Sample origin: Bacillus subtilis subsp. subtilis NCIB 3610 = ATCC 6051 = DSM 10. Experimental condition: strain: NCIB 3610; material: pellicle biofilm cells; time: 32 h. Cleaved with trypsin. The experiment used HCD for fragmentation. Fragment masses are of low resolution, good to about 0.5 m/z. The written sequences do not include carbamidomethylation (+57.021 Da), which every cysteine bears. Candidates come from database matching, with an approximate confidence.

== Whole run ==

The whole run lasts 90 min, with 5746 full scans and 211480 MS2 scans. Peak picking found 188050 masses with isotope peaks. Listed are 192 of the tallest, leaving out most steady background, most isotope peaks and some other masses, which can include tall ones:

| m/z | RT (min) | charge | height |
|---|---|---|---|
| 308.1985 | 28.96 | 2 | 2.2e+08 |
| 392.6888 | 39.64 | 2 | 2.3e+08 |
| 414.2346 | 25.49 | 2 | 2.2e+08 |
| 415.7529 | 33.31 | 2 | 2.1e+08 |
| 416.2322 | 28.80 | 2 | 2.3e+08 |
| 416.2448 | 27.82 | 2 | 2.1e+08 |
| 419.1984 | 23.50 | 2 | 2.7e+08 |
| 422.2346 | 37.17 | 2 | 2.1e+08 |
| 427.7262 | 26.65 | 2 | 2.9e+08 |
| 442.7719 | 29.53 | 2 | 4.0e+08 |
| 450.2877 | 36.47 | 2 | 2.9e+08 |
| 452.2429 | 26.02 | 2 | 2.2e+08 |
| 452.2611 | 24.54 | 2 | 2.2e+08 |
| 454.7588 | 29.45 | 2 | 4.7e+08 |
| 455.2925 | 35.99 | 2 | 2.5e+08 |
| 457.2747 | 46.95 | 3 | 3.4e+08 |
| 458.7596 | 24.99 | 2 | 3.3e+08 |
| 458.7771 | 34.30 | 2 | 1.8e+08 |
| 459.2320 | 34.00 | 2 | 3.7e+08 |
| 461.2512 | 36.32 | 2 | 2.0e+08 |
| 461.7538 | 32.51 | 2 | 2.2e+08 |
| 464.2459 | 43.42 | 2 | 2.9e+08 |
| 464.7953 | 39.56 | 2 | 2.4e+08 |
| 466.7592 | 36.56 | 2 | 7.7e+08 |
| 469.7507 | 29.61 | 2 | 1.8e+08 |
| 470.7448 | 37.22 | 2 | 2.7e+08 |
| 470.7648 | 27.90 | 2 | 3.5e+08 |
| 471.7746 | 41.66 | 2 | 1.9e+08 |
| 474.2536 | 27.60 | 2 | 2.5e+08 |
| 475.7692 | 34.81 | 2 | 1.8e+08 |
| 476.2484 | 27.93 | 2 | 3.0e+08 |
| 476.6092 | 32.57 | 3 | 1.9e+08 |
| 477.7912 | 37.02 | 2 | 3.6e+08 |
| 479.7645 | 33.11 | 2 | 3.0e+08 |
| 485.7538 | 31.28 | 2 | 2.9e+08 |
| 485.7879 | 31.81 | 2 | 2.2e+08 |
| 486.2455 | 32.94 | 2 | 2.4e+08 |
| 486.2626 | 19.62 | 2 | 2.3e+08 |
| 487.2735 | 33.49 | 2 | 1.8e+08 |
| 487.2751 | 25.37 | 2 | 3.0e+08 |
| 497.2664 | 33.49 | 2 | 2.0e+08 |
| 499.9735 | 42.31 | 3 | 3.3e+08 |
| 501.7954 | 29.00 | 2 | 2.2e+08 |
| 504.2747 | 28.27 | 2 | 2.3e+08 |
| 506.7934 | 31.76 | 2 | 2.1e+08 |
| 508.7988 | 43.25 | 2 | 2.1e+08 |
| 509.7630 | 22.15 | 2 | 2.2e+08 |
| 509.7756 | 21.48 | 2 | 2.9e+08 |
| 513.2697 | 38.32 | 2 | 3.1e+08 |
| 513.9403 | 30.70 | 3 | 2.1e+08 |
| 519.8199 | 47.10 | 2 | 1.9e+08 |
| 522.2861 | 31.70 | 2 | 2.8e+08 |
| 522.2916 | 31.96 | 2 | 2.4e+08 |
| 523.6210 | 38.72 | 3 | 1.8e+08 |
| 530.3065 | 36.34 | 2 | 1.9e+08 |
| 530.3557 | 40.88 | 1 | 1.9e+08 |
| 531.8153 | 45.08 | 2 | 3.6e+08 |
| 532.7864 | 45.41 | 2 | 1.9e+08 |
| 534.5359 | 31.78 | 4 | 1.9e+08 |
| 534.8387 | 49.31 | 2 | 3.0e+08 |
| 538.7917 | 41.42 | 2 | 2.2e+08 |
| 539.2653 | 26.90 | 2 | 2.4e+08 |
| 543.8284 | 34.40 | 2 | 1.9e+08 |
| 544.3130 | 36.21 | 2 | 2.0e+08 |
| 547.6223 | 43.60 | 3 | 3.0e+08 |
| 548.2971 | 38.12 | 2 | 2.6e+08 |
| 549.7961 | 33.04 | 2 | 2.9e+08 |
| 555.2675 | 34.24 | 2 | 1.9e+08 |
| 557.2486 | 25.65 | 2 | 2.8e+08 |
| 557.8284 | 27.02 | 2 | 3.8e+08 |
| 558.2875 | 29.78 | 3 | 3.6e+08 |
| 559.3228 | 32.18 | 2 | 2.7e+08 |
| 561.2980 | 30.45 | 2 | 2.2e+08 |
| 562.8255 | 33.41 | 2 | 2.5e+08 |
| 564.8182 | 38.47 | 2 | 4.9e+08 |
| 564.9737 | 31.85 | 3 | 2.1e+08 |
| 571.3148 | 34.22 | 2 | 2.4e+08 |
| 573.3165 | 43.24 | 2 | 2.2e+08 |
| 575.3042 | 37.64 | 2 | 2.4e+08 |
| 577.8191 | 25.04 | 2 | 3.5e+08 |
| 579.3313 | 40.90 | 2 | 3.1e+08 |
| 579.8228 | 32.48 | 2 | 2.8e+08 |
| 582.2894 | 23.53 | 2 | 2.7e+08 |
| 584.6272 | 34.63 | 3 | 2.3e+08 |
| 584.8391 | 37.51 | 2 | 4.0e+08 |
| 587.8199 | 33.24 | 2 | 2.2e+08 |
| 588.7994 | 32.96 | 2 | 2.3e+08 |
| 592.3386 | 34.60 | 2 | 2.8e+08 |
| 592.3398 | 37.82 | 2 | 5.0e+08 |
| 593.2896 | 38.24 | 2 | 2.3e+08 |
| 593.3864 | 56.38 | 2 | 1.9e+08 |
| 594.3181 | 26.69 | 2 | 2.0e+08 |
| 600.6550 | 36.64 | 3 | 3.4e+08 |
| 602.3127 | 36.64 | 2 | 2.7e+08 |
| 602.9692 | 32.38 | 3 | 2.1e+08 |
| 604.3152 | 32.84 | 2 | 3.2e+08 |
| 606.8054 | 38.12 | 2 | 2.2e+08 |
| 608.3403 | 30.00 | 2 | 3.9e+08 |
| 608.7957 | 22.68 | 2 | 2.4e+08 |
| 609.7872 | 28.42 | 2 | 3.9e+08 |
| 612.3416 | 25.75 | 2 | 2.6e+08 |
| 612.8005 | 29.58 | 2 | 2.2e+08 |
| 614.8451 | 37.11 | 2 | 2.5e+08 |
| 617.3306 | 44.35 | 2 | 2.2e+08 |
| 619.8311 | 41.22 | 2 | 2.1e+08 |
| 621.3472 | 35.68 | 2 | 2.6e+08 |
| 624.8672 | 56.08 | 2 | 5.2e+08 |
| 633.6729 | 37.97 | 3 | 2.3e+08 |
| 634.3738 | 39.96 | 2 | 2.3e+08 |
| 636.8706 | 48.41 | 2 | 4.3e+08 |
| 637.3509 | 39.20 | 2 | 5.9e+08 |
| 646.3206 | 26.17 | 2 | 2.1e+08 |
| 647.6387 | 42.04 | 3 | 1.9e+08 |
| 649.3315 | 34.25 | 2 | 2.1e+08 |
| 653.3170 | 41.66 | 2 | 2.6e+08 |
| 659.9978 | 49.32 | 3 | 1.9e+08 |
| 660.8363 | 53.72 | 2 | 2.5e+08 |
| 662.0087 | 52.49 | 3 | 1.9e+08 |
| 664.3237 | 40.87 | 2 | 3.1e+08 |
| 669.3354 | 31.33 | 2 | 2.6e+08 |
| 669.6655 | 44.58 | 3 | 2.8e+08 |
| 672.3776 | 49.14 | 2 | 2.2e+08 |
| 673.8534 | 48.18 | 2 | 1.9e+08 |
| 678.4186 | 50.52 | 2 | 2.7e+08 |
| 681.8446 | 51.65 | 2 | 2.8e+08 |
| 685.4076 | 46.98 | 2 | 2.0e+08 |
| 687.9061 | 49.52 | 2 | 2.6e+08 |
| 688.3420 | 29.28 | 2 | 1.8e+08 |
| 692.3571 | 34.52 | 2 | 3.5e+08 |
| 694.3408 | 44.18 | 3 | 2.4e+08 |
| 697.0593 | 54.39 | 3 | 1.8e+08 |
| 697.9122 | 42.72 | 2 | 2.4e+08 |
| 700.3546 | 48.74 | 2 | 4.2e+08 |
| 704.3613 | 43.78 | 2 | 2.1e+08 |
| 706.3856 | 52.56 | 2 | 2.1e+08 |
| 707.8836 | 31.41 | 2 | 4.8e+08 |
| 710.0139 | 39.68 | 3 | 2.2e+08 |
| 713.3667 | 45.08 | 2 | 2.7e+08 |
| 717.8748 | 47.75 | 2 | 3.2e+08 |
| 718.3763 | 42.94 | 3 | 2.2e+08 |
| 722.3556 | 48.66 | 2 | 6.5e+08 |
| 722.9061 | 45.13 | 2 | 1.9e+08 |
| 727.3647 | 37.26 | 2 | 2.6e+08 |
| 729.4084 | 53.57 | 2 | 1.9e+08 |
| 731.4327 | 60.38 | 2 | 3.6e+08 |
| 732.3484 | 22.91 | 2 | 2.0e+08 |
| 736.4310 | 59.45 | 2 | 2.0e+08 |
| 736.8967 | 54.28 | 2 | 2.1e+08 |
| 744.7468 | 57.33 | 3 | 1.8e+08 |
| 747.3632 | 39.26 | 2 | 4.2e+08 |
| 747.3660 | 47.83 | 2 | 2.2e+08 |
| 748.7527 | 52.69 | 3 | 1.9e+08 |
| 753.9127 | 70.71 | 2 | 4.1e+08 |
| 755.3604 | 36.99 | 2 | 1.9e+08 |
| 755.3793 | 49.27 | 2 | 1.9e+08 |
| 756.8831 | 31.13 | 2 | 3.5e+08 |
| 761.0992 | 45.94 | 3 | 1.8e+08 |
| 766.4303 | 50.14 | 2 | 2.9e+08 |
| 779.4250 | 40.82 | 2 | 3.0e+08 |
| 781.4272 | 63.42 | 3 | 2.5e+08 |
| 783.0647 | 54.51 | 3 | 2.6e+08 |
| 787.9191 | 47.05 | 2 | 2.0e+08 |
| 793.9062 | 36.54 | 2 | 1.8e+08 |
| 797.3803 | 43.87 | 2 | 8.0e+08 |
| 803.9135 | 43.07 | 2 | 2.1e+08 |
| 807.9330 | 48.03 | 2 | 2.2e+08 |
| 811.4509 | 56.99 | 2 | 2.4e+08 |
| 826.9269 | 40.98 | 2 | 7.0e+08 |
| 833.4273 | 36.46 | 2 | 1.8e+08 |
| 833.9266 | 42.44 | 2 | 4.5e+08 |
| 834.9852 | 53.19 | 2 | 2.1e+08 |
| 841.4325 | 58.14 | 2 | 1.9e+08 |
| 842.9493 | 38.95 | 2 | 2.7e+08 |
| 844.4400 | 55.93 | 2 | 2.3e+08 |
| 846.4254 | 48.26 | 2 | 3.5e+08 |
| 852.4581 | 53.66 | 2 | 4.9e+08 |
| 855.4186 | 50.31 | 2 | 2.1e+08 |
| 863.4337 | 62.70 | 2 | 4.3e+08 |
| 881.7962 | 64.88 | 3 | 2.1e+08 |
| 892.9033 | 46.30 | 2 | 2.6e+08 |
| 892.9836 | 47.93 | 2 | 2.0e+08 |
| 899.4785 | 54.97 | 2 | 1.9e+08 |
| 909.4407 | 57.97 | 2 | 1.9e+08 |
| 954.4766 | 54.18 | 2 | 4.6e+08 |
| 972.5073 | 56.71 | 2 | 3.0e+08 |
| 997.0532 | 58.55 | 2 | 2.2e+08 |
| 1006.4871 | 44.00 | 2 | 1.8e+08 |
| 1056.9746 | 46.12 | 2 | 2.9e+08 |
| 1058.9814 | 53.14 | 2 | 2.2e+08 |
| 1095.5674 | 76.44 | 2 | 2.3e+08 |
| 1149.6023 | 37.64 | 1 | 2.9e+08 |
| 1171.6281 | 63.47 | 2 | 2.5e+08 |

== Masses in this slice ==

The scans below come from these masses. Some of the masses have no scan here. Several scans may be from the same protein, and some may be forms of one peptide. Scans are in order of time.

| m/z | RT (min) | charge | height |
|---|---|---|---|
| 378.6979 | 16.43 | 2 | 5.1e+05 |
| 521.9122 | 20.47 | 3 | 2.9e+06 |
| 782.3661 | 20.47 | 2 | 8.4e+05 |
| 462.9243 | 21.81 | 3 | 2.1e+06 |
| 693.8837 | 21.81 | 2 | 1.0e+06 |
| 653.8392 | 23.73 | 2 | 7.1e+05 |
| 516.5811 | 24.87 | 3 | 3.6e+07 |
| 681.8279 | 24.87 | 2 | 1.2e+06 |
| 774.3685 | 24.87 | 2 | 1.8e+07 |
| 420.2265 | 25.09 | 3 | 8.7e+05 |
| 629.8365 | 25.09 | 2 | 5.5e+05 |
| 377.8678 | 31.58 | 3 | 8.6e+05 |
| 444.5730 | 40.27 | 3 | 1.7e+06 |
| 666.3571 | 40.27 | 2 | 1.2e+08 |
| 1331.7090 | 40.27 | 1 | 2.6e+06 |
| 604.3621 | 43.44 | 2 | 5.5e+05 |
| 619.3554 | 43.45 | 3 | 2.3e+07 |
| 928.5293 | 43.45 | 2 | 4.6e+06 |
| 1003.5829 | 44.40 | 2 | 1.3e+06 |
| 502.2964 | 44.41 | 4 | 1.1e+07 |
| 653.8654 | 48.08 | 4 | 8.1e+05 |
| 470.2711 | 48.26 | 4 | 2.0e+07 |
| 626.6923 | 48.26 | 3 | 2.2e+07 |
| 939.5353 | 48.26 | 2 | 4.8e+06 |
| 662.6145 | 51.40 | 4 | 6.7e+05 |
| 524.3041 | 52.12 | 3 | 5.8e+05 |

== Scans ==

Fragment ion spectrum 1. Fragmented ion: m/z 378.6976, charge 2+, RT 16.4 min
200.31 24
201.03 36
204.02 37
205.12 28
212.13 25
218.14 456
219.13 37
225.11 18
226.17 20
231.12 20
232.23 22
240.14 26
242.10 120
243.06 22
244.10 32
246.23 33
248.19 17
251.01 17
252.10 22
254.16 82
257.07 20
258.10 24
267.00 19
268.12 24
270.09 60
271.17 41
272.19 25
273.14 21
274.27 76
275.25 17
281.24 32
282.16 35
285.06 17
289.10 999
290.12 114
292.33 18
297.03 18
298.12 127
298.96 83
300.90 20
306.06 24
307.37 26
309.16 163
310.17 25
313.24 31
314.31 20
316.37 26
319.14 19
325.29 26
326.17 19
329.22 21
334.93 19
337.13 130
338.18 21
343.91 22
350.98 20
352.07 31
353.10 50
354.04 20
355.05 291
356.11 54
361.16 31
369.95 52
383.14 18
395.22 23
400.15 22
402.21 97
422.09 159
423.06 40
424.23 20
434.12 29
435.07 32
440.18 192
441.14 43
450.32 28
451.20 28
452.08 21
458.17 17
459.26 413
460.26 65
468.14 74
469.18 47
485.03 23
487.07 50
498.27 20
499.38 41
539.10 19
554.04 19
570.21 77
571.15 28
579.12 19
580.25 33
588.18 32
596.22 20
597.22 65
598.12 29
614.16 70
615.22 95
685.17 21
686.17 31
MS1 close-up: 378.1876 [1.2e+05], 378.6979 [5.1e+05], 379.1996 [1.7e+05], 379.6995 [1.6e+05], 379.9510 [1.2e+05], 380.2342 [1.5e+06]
Possible identities: {"EGE[Dehydrated]GIAAK": "low", "E[Dehydrated]GEGIAAK": "very low"}
Protein: Negative regulator of genetic competence ClpC/MecB (clpC, P37571)
Interpreted peaks for the leading candidate:
- y2, 218.14
- a3, 270.09
- y3, 289.10
- b3, 298.12
- b4-H2O, 337.13
- b4, 355.05
- b4 iso1, 356.11
- y4, 402.21
- a5, 440.18
- y5, 459.26
- y5 iso1, 460.26
- b5, 468.14

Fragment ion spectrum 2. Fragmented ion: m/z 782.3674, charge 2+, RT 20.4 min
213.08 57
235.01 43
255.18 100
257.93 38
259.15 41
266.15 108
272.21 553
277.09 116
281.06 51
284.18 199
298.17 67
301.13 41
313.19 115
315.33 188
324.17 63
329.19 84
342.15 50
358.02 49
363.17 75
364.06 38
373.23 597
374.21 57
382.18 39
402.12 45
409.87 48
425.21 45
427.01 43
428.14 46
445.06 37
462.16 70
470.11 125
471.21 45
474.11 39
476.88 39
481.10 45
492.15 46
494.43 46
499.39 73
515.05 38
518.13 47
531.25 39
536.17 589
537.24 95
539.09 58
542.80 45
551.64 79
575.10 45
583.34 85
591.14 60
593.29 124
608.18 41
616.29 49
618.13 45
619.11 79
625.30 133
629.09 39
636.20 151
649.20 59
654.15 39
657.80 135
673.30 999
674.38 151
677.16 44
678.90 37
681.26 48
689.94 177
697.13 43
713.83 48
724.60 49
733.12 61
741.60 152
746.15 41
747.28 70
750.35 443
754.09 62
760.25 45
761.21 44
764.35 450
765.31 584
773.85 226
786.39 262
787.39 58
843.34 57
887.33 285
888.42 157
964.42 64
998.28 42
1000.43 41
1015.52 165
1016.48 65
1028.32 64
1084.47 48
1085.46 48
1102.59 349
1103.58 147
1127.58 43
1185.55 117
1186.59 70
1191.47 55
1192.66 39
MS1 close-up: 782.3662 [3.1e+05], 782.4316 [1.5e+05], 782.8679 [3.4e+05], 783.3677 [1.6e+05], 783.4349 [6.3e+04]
Possible identities: {"GQEM[Oxidation]SQTIHYTPR": "very high"}
Protein: Negative regulator of genetic competence ClpC/MecB (clpC, P37571)
Interpreted peaks:
- y2-NH3, 255.18
- y2, 272.21
- b3-NH3, 298.17
- y3, 373.23
- y3 iso1, 374.21
- b4-NH3, 445.06
- b4, 462.16
- b5-H2O, 531.25
- y4, 536.17
- y4 iso1, 537.24
- y10++, 625.30
- a6, 649.20
- y5, 673.30
- y5 iso1, 674.38
- b6, 677.16
- y11++, 689.94
- b7-H2O, 760.25
- y6, 786.39
- y6 iso1, 787.39
- y7, 887.33
- y7 iso1, 888.42
- a9, 1000.43
- y8, 1015.52
- y8 iso1, 1016.48
- y9-H2O, 1084.47
- y9, 1102.59
- y9 iso1, 1103.58
- b10, 1191.47
- b10 iso1, 1192.66

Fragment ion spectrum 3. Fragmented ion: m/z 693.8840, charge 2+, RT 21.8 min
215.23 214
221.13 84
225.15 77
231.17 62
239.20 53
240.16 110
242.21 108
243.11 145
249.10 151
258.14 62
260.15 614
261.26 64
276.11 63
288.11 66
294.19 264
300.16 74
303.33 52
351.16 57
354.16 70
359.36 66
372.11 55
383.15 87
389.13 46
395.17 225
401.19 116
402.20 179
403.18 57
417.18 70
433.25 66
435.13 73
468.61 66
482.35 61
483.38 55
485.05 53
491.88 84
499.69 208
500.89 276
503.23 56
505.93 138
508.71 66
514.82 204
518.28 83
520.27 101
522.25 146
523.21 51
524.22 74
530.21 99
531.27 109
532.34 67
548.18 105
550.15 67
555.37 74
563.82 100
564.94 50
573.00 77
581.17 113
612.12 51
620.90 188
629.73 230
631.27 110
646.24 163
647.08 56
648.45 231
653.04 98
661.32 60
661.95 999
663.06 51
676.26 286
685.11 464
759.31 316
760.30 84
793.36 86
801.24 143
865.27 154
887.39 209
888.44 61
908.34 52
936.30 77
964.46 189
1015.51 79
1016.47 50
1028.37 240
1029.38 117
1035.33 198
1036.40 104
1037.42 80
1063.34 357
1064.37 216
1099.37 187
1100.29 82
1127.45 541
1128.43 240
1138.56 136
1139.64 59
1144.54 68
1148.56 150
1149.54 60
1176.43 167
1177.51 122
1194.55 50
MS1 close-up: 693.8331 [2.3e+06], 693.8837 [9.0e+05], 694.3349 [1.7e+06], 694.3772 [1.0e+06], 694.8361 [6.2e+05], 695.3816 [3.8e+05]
Possible identities: {"ELEQKLDEVRK": "very high"}
Protein: Negative regulator of genetic competence ClpC/MecB (clpC, P37571)
Interpreted peaks:
- a2, 215.23
- b2-H2O, 225.15
- b2, 243.11
- b3-H2O, 354.16
- b3, 372.11
- y3, 402.20
- y3 iso1, 403.18
- y4, 531.27
- y5, 646.24
- y5 iso1, 647.08
- precursor-H2O++, 685.11
- y6, 759.31
- y6 iso1, 760.30
- y7, 887.39
- y7 iso1, 888.44
- y8, 1015.51
- y8 iso1, 1016.47
- y9-NH3, 1127.45
- y9-NH3 iso1, 1128.43
- y9, 1144.54

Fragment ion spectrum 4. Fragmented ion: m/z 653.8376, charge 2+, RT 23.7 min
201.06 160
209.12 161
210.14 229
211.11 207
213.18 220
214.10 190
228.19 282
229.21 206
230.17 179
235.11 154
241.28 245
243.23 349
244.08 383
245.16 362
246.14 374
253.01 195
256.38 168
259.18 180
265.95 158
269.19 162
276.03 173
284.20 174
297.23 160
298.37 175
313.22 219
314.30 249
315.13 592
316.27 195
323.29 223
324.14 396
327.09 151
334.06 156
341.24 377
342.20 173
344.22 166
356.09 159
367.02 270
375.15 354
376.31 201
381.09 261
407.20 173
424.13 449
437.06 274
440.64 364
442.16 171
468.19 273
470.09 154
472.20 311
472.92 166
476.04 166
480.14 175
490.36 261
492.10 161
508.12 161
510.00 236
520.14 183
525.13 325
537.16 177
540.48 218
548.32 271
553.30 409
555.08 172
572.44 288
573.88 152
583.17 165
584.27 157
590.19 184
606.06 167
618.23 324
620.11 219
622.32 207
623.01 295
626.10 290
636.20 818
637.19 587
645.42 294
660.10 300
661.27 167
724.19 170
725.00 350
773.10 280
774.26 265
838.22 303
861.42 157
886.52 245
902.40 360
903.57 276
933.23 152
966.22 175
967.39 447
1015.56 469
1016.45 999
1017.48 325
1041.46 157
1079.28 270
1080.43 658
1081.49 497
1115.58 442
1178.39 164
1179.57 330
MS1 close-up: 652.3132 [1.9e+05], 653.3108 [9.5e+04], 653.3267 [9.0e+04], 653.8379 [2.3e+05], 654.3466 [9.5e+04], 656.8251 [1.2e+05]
Possible identities: {"KVIELSM[Oxidation]DEAR": "very high"}
Protein: Negative regulator of genetic competence ClpC/MecB (clpC, P37571)
Interpreted peaks:
- b2-H2O, 210.14
- b2, 228.19
- y2, 246.14
- a3, 313.22
- b3-H2O, 323.29
- b3-NH3, 324.14
- b3, 341.24
- y3, 375.15
- b4, 470.09
- y4, 490.36
- b5, 583.17
- y5, 637.19
- y6, 724.19
- y8, 966.22
- y9, 1079.28
- y10, 1178.39

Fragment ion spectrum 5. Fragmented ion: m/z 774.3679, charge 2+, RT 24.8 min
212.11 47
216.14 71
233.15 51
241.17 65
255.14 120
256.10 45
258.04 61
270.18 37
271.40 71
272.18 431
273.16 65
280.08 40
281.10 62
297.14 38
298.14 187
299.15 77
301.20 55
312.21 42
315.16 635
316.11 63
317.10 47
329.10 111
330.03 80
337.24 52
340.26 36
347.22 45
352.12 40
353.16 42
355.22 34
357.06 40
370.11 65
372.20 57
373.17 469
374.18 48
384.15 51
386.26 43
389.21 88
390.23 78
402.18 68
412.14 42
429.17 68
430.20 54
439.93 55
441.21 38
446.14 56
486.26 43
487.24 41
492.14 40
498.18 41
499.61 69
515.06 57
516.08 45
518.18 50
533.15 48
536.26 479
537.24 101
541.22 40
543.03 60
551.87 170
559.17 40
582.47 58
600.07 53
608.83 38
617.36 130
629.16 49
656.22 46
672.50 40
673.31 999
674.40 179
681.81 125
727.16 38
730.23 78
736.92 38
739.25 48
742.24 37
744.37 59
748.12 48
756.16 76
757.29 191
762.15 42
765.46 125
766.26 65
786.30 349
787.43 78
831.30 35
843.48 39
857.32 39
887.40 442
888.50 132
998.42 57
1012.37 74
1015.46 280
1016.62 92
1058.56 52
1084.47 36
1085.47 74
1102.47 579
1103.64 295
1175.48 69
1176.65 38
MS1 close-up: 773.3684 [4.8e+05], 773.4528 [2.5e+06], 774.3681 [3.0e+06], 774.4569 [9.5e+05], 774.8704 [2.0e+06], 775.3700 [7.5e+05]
Against scan 2, this peptide measures about 16.00 Da lighter. The peaks in common include scan 2's y2, y3, y4, y5, y6, y7, y8 and y9. Moved by the same mass, divided by the ion's charge: scan 2's b4 to 446.14, b10 to 1175.48, y10++ to 617.36, y11++ to 681.81.
Possible identities: {"GQEMSQTIHYTPR": "very high"}
Protein: Negative regulator of genetic competence ClpC/MecB (clpC, P37571)
Interpreted peaks:
- y2-NH3, 255.14
- y2, 272.18
- b3-H2O, 297.14
- b3-NH3, 298.14
- b3, 315.16
- y3, 373.17
- y3 iso1, 374.18
- b4-NH3, 429.17
- b4, 446.14
- b5-H2O, 515.06
- b5, 533.15
- y4, 536.26
- y4 iso1, 537.24
- y9++, 551.87
- y10++, 617.36
- y5, 673.31
- y5 iso1, 674.40
- y11++, 681.81
- precursor-H2O++, 765.46
- y6, 786.30
- y6 iso1, 787.43
- b8-H2O, 857.32
- y7, 887.40
- y7 iso1, 888.50
- y8-NH3, 998.42
- b9, 1012.37
- y8, 1015.46
- y8 iso1, 1016.62
- y9-H2O, 1084.47
- y9-NH3, 1085.47
- y9, 1102.47
- y9 iso1, 1103.64
- b10, 1175.48
- b10 iso1, 1176.65

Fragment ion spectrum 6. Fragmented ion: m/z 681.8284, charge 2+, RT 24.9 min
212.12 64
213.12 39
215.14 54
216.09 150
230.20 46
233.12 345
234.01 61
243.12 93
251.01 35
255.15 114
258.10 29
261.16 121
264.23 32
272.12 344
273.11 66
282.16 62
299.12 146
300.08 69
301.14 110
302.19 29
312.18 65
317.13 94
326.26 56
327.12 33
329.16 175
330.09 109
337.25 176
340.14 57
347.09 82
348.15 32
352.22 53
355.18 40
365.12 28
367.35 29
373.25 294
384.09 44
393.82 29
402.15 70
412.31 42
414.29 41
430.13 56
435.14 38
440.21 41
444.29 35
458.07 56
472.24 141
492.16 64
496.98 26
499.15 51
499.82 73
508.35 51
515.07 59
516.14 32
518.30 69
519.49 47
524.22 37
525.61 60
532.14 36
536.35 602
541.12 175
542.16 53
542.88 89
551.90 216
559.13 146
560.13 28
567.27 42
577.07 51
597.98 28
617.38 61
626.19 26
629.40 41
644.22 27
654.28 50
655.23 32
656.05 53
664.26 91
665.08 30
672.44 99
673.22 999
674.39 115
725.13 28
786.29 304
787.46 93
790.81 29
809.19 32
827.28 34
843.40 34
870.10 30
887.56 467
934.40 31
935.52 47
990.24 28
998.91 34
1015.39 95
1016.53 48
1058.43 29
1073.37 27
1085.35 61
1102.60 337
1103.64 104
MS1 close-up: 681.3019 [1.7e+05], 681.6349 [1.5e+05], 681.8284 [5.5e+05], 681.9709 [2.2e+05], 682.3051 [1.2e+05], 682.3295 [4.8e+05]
Against scan 5, the neutral mass is about 185.08 Da lighter. The two peak together, so the shorter may have broken off the longer in the ion source. The peaks in common include scan 5's y2, y3, y4, y6, y7, y8, y9 and y9++. Moved by the same mass: scan 5's b4 to 261.16 (b2 here), b9 to 827.28 (b7 here).
Possible identities: {"EMSQTIHYTPR": "very high"}
Protein: Negative regulator of genetic competence ClpC/MecB (clpC, P37571)
Interpreted peaks:
- a2, 233.12
- b2-H2O, 243.12
- y2-NH3, 255.15
- b2, 261.16
- y2, 272.12
- y5++, 337.25
- y3, 373.25
- y4-H2O, 518.30
- y4, 536.35
- y9-H2O++, 542.88
- y9++, 551.90
- b5-H2O, 559.13
- y6, 786.29
- y6 iso1, 787.46
- b7, 827.28
- y7, 887.56
- y8, 1015.39
- y8 iso1, 1016.53
- y9, 1102.60
- y9 iso1, 1103.64

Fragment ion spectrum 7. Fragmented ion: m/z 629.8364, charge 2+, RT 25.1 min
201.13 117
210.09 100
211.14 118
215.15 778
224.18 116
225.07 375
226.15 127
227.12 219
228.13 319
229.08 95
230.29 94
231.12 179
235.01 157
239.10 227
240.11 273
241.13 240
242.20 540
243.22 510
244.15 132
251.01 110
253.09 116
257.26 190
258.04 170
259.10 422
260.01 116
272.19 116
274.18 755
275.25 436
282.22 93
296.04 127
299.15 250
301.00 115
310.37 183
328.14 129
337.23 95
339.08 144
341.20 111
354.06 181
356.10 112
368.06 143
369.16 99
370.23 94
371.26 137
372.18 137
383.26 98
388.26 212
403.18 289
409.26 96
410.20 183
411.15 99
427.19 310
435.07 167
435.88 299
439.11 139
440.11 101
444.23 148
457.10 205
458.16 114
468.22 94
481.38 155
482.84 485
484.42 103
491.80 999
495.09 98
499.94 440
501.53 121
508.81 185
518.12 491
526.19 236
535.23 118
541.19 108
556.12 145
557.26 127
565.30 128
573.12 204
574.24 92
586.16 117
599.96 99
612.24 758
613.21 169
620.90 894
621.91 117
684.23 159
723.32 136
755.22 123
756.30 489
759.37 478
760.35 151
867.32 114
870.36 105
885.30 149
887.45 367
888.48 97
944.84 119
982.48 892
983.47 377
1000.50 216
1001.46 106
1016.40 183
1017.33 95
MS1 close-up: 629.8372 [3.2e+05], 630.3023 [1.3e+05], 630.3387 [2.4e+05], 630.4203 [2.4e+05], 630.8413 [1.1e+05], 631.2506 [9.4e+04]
Compared with scan 3, this peptide measures about 128.10 Da lighter. Moved by the same mass: scan 3's y3 to 274.18 (y2 here), y4 to 403.18 (y3 here), y5 to 518.12 (y4 here), y7 to 759.37 (y6 here), y8 to 887.45 (y7 here).
Possible identities: {"ELEQKLDEVR": "very high"}
Protein: Negative regulator of genetic competence ClpC/MecB (clpC, P37571)
Interpreted peaks:
- a2, 215.15
- b2-H2O, 225.07
- y2, 274.18
- b3-H2O, 354.06
- y3, 403.18
- y4, 518.12
- precursor-H2O++, 620.90
- b6-H2O, 723.32
- y6, 759.37
- y6 iso1, 760.35
- y7, 887.45
- y7 iso1, 888.48
- y8, 1016.40
- y8 iso1, 1017.33

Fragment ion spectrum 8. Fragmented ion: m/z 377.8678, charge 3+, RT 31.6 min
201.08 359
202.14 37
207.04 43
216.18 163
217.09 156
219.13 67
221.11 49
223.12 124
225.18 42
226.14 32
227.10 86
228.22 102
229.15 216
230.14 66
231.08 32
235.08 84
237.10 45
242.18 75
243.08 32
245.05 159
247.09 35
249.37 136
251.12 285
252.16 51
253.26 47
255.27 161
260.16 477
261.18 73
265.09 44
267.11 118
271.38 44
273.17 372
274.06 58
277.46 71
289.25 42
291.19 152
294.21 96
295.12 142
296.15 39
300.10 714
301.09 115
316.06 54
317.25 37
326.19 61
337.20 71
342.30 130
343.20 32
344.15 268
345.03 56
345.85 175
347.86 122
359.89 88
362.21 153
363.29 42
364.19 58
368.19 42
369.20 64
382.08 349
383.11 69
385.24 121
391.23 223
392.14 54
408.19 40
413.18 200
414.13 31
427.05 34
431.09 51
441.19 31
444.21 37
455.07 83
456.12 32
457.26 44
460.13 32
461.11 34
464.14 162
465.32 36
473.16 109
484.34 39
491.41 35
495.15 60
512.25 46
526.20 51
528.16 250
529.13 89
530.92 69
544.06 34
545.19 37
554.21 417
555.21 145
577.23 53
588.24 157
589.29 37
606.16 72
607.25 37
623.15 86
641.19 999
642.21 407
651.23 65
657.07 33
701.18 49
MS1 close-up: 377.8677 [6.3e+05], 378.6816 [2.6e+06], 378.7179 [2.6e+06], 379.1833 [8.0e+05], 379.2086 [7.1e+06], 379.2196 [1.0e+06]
Possible identities: {"AIDLIDEAGSK": "moderate", "AIDLLDEAGSK": "very low"}
Protein: Negative regulator of genetic competence ClpC/MecB (clpC, P37571) (or a close relative)
Interpreted peaks for the leading candidate:
- y3, 291.19
- b3, 300.10
- y4-H2O, 344.15
- y4, 362.21
- y4 iso1, 363.29
- a4, 385.24
- b4, 413.18
- b4 iso1, 414.13
- b5, 526.20
- y6, 606.16
- y6 iso1, 607.25
- b6, 641.19
- b6 iso1, 642.21

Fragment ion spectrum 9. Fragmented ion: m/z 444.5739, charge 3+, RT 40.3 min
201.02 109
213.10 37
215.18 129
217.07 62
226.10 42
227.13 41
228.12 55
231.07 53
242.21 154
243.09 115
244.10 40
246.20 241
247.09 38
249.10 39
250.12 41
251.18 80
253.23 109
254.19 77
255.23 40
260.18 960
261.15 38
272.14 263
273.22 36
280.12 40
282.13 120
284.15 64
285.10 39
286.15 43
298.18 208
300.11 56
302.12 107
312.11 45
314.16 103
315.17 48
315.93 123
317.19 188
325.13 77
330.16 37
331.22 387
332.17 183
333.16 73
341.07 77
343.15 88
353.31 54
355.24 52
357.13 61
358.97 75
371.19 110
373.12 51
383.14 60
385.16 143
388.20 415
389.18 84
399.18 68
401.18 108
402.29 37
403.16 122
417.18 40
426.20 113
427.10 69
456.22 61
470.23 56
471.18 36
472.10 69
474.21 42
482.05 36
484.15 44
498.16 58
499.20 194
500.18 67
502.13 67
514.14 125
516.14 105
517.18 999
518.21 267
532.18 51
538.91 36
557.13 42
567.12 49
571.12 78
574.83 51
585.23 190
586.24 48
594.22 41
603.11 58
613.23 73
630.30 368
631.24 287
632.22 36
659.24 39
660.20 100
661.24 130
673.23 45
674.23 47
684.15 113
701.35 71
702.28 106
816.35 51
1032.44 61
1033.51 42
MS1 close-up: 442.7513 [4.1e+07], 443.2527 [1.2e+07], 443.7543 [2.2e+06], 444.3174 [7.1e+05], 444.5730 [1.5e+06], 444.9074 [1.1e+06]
Possible identities: {"VSITDDAIEAAVK": "very high"}
Protein: Negative regulator of genetic competence ClpC/MecB (clpC, P37571)
Interpreted peaks:
- y2-H2O, 228.12
- y2, 246.20
- a3, 272.14
- b3-H2O, 282.13
- y6++ or b6++, 315.93
- y3, 317.19
- y4-NH3, 371.19
- b4-H2O, 383.14
- y4, 388.20
- y4 iso1, 389.18
- b4, 401.18
- b4 iso1, 402.29
- b5, 516.14
- y5, 517.18
- y5 iso1, 518.21
- y6, 630.30
- y7, 701.35
- b7, 702.28
- y8, 816.35
- y10, 1032.44
- y10 iso1, 1033.51

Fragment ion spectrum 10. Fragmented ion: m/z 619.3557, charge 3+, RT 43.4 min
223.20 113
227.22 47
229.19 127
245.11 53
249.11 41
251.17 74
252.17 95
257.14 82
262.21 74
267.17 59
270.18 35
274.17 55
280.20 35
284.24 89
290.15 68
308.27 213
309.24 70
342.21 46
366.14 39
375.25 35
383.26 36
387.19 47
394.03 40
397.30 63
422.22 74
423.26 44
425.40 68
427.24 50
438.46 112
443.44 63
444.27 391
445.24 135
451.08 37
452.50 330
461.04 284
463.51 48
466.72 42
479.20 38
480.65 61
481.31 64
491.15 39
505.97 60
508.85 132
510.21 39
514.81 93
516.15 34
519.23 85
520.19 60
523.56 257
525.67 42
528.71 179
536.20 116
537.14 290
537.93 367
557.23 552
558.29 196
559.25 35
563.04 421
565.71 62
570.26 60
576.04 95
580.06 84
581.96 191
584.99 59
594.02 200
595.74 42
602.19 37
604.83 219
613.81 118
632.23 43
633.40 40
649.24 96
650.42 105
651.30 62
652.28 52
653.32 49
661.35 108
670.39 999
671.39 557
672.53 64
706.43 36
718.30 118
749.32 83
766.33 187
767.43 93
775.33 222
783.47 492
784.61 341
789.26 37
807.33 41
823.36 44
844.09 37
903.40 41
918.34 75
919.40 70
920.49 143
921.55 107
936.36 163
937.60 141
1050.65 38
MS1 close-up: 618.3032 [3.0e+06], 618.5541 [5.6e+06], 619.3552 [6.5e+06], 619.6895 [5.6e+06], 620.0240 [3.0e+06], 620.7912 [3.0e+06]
Possible identities: {"LGHNNIGTEHILLGLVR": "very high"}
Protein: Negative regulator of genetic competence ClpC/MecB (clpC, P37571)
Interpreted peaks:
- y2-NH3, 257.14
- y2, 274.17
- a3, 280.20
- y3, 387.19
- b4, 422.22
- y4-NH3, 427.24
- y4, 444.27
- y4 iso1, 445.24
- y8++, 461.04
- b5-NH3, 519.23
- b5, 536.20
- b10++, 537.14
- y5, 557.23
- y5 iso1, 558.29
- y15+++, 563.04
- y10++, 576.04
- b11++, 594.02
- y11++, 604.83
- b6-NH3, 632.23
- b6, 649.24
- b12++, 650.42
- y12++, 661.35
- y6, 670.39
- y6 iso1, 671.39
- b7, 706.43
- y13++, 718.30
- y14++, 775.33
- y7, 783.47
- b8, 807.33
- b9-H2O, 918.34
- y8, 920.49
- y8 iso1, 921.55
- b9, 936.36

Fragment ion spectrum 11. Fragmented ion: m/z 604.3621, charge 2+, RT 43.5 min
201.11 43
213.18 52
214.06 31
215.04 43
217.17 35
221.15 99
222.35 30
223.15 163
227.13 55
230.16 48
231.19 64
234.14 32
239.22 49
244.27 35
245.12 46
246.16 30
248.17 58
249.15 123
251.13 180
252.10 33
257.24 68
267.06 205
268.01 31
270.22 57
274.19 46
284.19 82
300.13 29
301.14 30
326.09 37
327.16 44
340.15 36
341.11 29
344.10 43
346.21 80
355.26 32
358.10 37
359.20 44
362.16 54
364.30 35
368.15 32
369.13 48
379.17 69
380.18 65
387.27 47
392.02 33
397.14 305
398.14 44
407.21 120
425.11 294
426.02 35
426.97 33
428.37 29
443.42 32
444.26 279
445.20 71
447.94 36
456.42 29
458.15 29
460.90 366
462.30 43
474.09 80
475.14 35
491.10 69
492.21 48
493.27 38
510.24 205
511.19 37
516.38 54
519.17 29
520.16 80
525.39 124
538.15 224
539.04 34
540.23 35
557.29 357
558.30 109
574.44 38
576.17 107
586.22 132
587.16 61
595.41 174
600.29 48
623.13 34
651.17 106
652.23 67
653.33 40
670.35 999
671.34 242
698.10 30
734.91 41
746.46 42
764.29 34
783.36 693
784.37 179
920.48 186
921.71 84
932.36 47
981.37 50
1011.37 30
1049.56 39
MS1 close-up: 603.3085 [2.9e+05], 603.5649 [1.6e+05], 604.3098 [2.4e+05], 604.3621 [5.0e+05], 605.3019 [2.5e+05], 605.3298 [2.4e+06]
Compared with scan 10, this peptide measures about 648.34 Da lighter. The two peak together, so the shorter may have broken off the longer in the ion source. Recurring here: scan 10's y2, y3, y4, y5, y6, y7, y8 and y8++.
Possible identities: {"GTEHILLGLVR": "very high"}
Protein: Negative regulator of genetic competence ClpC/MecB (clpC, P37571)
Interpreted peaks:
- y2, 274.19
- y3-H2O, 369.13
- y3, 387.27
- a4, 397.14
- b4-H2O, 407.21
- b4, 425.11
- b4 iso1, 426.02
- y4, 444.26
- y4 iso1, 445.20
- y8++, 460.90
- b5-H2O, 520.16
- y9++, 525.39
- b5, 538.15
- b5 iso1, 539.04
- y5-NH3, 540.23
- y5, 557.29
- y5 iso1, 558.30
- precursor-H2O++, 595.41
- b6, 651.17
- y6, 670.35
- y6 iso1, 671.34
- b7, 764.29
- y7, 783.36
- y7 iso1, 784.37
- y8, 920.48
- y9, 1049.56

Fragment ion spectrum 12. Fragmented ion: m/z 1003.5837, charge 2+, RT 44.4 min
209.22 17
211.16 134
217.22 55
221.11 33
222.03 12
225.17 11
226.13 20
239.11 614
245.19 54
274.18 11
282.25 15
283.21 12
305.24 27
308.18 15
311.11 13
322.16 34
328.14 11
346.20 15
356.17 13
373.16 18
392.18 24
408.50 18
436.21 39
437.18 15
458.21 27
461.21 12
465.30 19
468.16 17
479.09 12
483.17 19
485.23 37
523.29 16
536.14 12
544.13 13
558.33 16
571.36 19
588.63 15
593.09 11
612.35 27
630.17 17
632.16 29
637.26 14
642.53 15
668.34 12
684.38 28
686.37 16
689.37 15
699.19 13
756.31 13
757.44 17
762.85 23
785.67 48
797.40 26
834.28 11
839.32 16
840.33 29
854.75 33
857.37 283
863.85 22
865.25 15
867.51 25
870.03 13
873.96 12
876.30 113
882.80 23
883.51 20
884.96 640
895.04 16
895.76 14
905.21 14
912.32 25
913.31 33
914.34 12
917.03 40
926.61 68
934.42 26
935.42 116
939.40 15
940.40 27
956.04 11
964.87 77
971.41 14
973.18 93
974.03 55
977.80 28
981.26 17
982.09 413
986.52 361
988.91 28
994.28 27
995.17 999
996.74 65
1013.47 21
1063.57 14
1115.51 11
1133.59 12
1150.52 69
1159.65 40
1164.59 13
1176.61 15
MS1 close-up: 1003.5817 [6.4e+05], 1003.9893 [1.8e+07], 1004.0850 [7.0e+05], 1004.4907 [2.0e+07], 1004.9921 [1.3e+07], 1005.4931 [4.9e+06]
Possible identities: {"KLGHSYVGTEHILLGLIR": "very high"}
Protein: Negative regulator of genetic competence ClpC/MecB (clpC, P37571)
Interpreted peaks:
- b4, 436.21
- b4 iso1, 437.18
- y4, 458.21
- y6, 684.38
- y7, 797.40
- b9-NH3, 926.61
- y8, 934.42

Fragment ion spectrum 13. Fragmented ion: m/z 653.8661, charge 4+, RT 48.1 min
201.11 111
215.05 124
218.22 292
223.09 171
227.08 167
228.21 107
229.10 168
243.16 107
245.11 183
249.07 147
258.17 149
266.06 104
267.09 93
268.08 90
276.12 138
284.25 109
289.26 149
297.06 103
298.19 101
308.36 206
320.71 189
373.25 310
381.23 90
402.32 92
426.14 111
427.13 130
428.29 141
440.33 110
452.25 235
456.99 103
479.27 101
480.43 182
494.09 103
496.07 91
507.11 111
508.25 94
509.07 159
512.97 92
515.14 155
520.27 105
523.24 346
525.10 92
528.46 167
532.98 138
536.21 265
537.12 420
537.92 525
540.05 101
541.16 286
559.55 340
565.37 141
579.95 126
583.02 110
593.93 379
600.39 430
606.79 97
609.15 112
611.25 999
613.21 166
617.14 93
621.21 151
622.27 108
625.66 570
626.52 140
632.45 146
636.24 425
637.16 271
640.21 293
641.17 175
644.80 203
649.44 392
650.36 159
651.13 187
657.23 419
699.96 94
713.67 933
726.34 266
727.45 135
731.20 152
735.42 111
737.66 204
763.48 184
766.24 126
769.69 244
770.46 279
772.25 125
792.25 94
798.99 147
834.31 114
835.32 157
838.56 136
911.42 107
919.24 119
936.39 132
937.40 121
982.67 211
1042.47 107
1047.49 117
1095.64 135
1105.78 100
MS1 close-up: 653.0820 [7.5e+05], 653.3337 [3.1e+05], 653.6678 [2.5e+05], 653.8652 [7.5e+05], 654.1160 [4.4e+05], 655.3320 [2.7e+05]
Possible identities: {"LGHNNIGTEHILLGLVREGEGIAAK via the M+1 peak": "very high"}
Protein: Negative regulator of genetic competence ClpC/MecB (clpC, P37571)
Interpreted peaks:
- y2, 218.22
- y3, 289.26
- b3, 308.36
- y4, 402.32
- b5, 536.21
- y16+++, 559.55
- b11++, 593.93
- y12++, 600.39
- y18+++, 636.24
- y13++, 657.23
- y14++, 713.67
- b14++, 735.42
- b15++, 792.25
- y16++, 838.56
- b9, 936.39
- y21++, 1095.64
- b21++, 1105.78

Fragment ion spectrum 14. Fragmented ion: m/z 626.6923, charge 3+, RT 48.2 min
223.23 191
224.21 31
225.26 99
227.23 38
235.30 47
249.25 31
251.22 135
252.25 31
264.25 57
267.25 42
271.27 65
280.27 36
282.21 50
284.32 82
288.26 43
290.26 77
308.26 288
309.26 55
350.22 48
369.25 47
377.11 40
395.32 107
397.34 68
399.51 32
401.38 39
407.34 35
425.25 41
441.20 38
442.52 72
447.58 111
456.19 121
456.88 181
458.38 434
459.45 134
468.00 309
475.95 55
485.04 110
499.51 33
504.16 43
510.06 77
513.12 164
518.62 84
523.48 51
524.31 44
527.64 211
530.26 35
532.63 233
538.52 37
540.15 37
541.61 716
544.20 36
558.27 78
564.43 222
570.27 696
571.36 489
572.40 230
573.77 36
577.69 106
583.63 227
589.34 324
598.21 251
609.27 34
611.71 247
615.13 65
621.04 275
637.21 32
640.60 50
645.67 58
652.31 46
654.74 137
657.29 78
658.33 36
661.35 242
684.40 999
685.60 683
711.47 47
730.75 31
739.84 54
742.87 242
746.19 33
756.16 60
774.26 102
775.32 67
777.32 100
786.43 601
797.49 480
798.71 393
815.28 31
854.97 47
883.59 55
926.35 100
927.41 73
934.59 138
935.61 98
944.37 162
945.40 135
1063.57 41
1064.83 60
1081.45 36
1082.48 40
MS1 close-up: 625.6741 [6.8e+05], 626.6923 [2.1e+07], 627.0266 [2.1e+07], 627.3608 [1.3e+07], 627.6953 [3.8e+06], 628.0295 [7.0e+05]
Relative to scan 12, this peptide measures about 128.10 Da lighter. Shared peaks include that scan's y4, y6, y7 and y8. Moved by the same mass: scan 12's b4 to 308.26 (b3 here).
Possible identities: {"LGHSYVGTEHILLGLIR": "very high"}
Protein: Negative regulator of genetic competence ClpC/MecB (clpC, P37571)
Interpreted peaks:
- y2, 288.26
- b3, 308.26
- b4, 395.32
- y3, 401.38
- y4, 458.38
- y4 iso1, 459.45
- y8++, 468.00
- b10++, 541.61
- b5, 558.27
- y15+++, 570.27
- b11++, 598.21
- y11++, 611.71
- precursor-H2O+++, 621.04
- b12++, 654.74
- b6, 657.29
- b6 iso1, 658.33
- y12++, 661.35
- y6, 684.40
- y13++, 742.87
- y14++, 786.43
- y7, 797.49
- b8, 815.28
- b9-H2O, 926.35
- b9-H2O iso1, 927.41
- y8, 934.59
- y8 iso1, 935.61
- b9, 944.37
- b10, 1081.45

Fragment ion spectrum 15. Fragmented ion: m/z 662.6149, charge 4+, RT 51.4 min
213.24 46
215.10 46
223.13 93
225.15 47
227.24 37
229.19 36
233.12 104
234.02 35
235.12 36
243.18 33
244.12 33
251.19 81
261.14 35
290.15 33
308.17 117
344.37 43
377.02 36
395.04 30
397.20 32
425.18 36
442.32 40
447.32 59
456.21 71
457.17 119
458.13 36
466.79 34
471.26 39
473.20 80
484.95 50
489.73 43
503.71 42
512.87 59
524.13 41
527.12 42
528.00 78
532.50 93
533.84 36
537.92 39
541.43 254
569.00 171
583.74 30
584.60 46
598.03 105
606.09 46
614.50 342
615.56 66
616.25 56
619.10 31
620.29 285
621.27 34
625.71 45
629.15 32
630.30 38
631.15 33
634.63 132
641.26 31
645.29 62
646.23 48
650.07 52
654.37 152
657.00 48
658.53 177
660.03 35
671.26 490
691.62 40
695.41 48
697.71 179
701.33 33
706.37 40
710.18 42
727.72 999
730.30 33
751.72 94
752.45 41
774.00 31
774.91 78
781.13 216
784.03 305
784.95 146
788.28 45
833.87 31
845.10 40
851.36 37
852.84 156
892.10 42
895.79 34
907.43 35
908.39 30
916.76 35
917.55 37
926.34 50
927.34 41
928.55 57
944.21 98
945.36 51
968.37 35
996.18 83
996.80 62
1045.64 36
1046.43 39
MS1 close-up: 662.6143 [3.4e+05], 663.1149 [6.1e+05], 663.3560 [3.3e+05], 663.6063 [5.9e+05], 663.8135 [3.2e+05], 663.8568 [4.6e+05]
Relative to scan 14, the neutral mass is about 769.38 Da heavier. Shared peaks include scan 14's b3, b4, b10++, b11++ and b12++. Shifted by that mass, divided by the ion's charge: that scan's y11++ to 996.18 (y19++ here).
Possible identities: {"LGHSYVGTEHILLGLIREGEGVAAR": "very high"}
Protein: Negative regulator of genetic competence ClpC/MecB (clpC, P37571)
Interpreted peaks:
- b3, 308.17
- b4, 395.04
- y5, 473.20
- b10++, 541.43
- b11++, 598.03
- y12++, 614.50
- b12++, 654.37
- y13++, 671.26
- y20+++, 697.71
- y14++, 727.72
- y21+++, 751.72
- y15++, 784.03
- y8, 788.28
- y16++ or b16++, 852.84
- b9 or y9, 944.21
- y19++, 996.18

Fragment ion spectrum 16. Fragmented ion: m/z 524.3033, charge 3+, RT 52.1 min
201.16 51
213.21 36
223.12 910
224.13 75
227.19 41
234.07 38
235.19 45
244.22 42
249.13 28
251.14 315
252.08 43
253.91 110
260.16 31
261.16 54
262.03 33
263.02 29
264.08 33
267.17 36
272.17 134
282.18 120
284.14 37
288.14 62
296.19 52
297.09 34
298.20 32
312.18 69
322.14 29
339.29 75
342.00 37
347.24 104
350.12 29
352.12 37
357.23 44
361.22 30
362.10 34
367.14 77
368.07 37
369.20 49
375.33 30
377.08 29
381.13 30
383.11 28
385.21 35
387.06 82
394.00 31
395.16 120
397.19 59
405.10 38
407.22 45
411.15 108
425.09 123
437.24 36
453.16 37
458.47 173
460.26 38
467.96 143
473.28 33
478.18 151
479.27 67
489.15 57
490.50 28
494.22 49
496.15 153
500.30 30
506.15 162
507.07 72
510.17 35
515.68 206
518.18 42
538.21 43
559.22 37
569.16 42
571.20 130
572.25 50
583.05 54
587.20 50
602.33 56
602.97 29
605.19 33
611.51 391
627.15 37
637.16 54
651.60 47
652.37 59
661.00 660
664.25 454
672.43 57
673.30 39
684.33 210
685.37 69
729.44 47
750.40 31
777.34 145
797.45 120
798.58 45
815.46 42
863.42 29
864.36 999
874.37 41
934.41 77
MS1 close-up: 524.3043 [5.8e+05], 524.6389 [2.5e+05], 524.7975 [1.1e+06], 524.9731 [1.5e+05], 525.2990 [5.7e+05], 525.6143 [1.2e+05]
Relative to scan 14, this peptide measures about 307.17 Da lighter. Shared peaks include scan 14's y2, y6, y7, y8++, y11++ and y12++. Moved by the same mass: scan 14's b5 to 251.14 (b2 here), b6 to 350.12 (b3 here), b9 to 637.16 (b6 here).
Possible identities: {"SYVGTEHILLGLIR": "very high"}
Protein: Negative regulator of genetic competence ClpC/MecB (clpC, P37571)
Interpreted peaks:
- a2, 223.12
- b2, 251.14
- y2, 288.14
- b3, 350.12
- b4, 407.22
- y8++, 467.96
- y5, 571.20
- y5 iso1, 572.25
- y11++, 611.51
- b6, 637.16
- y12++, 661.00
- y6, 684.33
- y6 iso1, 685.37
- y7, 797.45
- y7 iso1, 798.58

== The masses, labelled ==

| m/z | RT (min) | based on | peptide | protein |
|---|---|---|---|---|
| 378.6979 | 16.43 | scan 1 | EGE[Dehydrated]GIAAK (site uncertain) | clpC |
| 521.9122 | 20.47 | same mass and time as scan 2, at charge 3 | GQEM[Oxidation]SQTIHYTPR | clpC |
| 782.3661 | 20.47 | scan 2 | GQEM[Oxidation]SQTIHYTPR | clpC |
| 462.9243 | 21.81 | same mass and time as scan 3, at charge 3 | ELEQKLDEVRK | clpC |
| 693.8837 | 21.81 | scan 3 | ELEQKLDEVRK | clpC |
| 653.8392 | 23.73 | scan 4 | KVIELSM[Oxidation]DEAR | clpC |
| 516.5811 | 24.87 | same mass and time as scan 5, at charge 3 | GQEMSQTIHYTPR | clpC |
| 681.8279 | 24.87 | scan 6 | EMSQTIHYTPR | clpC |
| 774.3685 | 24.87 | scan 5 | GQEMSQTIHYTPR | clpC |
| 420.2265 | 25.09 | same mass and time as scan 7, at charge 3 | ELEQKLDEVR | clpC |
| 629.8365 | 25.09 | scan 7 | ELEQKLDEVR | clpC |
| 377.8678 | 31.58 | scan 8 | AIDLIDEAGSK (I or L uncertain) | clpC (or a close relative) |
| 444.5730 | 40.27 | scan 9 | VSITDDAIEAAVK | clpC |
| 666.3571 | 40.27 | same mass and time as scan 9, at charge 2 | VSITDDAIEAAVK | clpC |
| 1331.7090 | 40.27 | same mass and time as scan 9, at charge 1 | VSITDDAIEAAVK | clpC |
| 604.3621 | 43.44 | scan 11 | GTEHILLGLVR | clpC |
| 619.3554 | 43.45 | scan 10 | LGHNNIGTEHILLGLVR | clpC |
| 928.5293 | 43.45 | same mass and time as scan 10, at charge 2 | LGHNNIGTEHILLGLVR | clpC |
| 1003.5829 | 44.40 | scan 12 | KLGHSYVGTEHILLGLIR | clpC |
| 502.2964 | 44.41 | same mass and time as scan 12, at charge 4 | KLGHSYVGTEHILLGLIR | clpC |
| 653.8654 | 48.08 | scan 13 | LGHNNIGTEHILLGLVREGEGIAAK via the M+1 peak | clpC |
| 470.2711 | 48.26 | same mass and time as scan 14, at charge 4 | LGHSYVGTEHILLGLIR | clpC |
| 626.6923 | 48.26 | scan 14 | LGHSYVGTEHILLGLIR | clpC |
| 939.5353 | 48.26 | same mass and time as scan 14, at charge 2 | LGHSYVGTEHILLGLIR | clpC |
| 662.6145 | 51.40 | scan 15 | LGHSYVGTEHILLGLIREGEGVAAR | clpC |
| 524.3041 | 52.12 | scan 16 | SYVGTEHILLGLIR | clpC |

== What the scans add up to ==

- Scans 1, 2, 3, 4, 5, 6, 7, 8, 9, 10, 11, 12, 13, 14, 15 and 16: 15 peptides of Negative regulator of genetic competence ClpC/MecB (clpC, P37571). These scans cover residues 24-48, 71-83, 86-122, 364-376, 391-401 and 415-425 of its 810 residues. 1 of the peptides could also come from a close relative.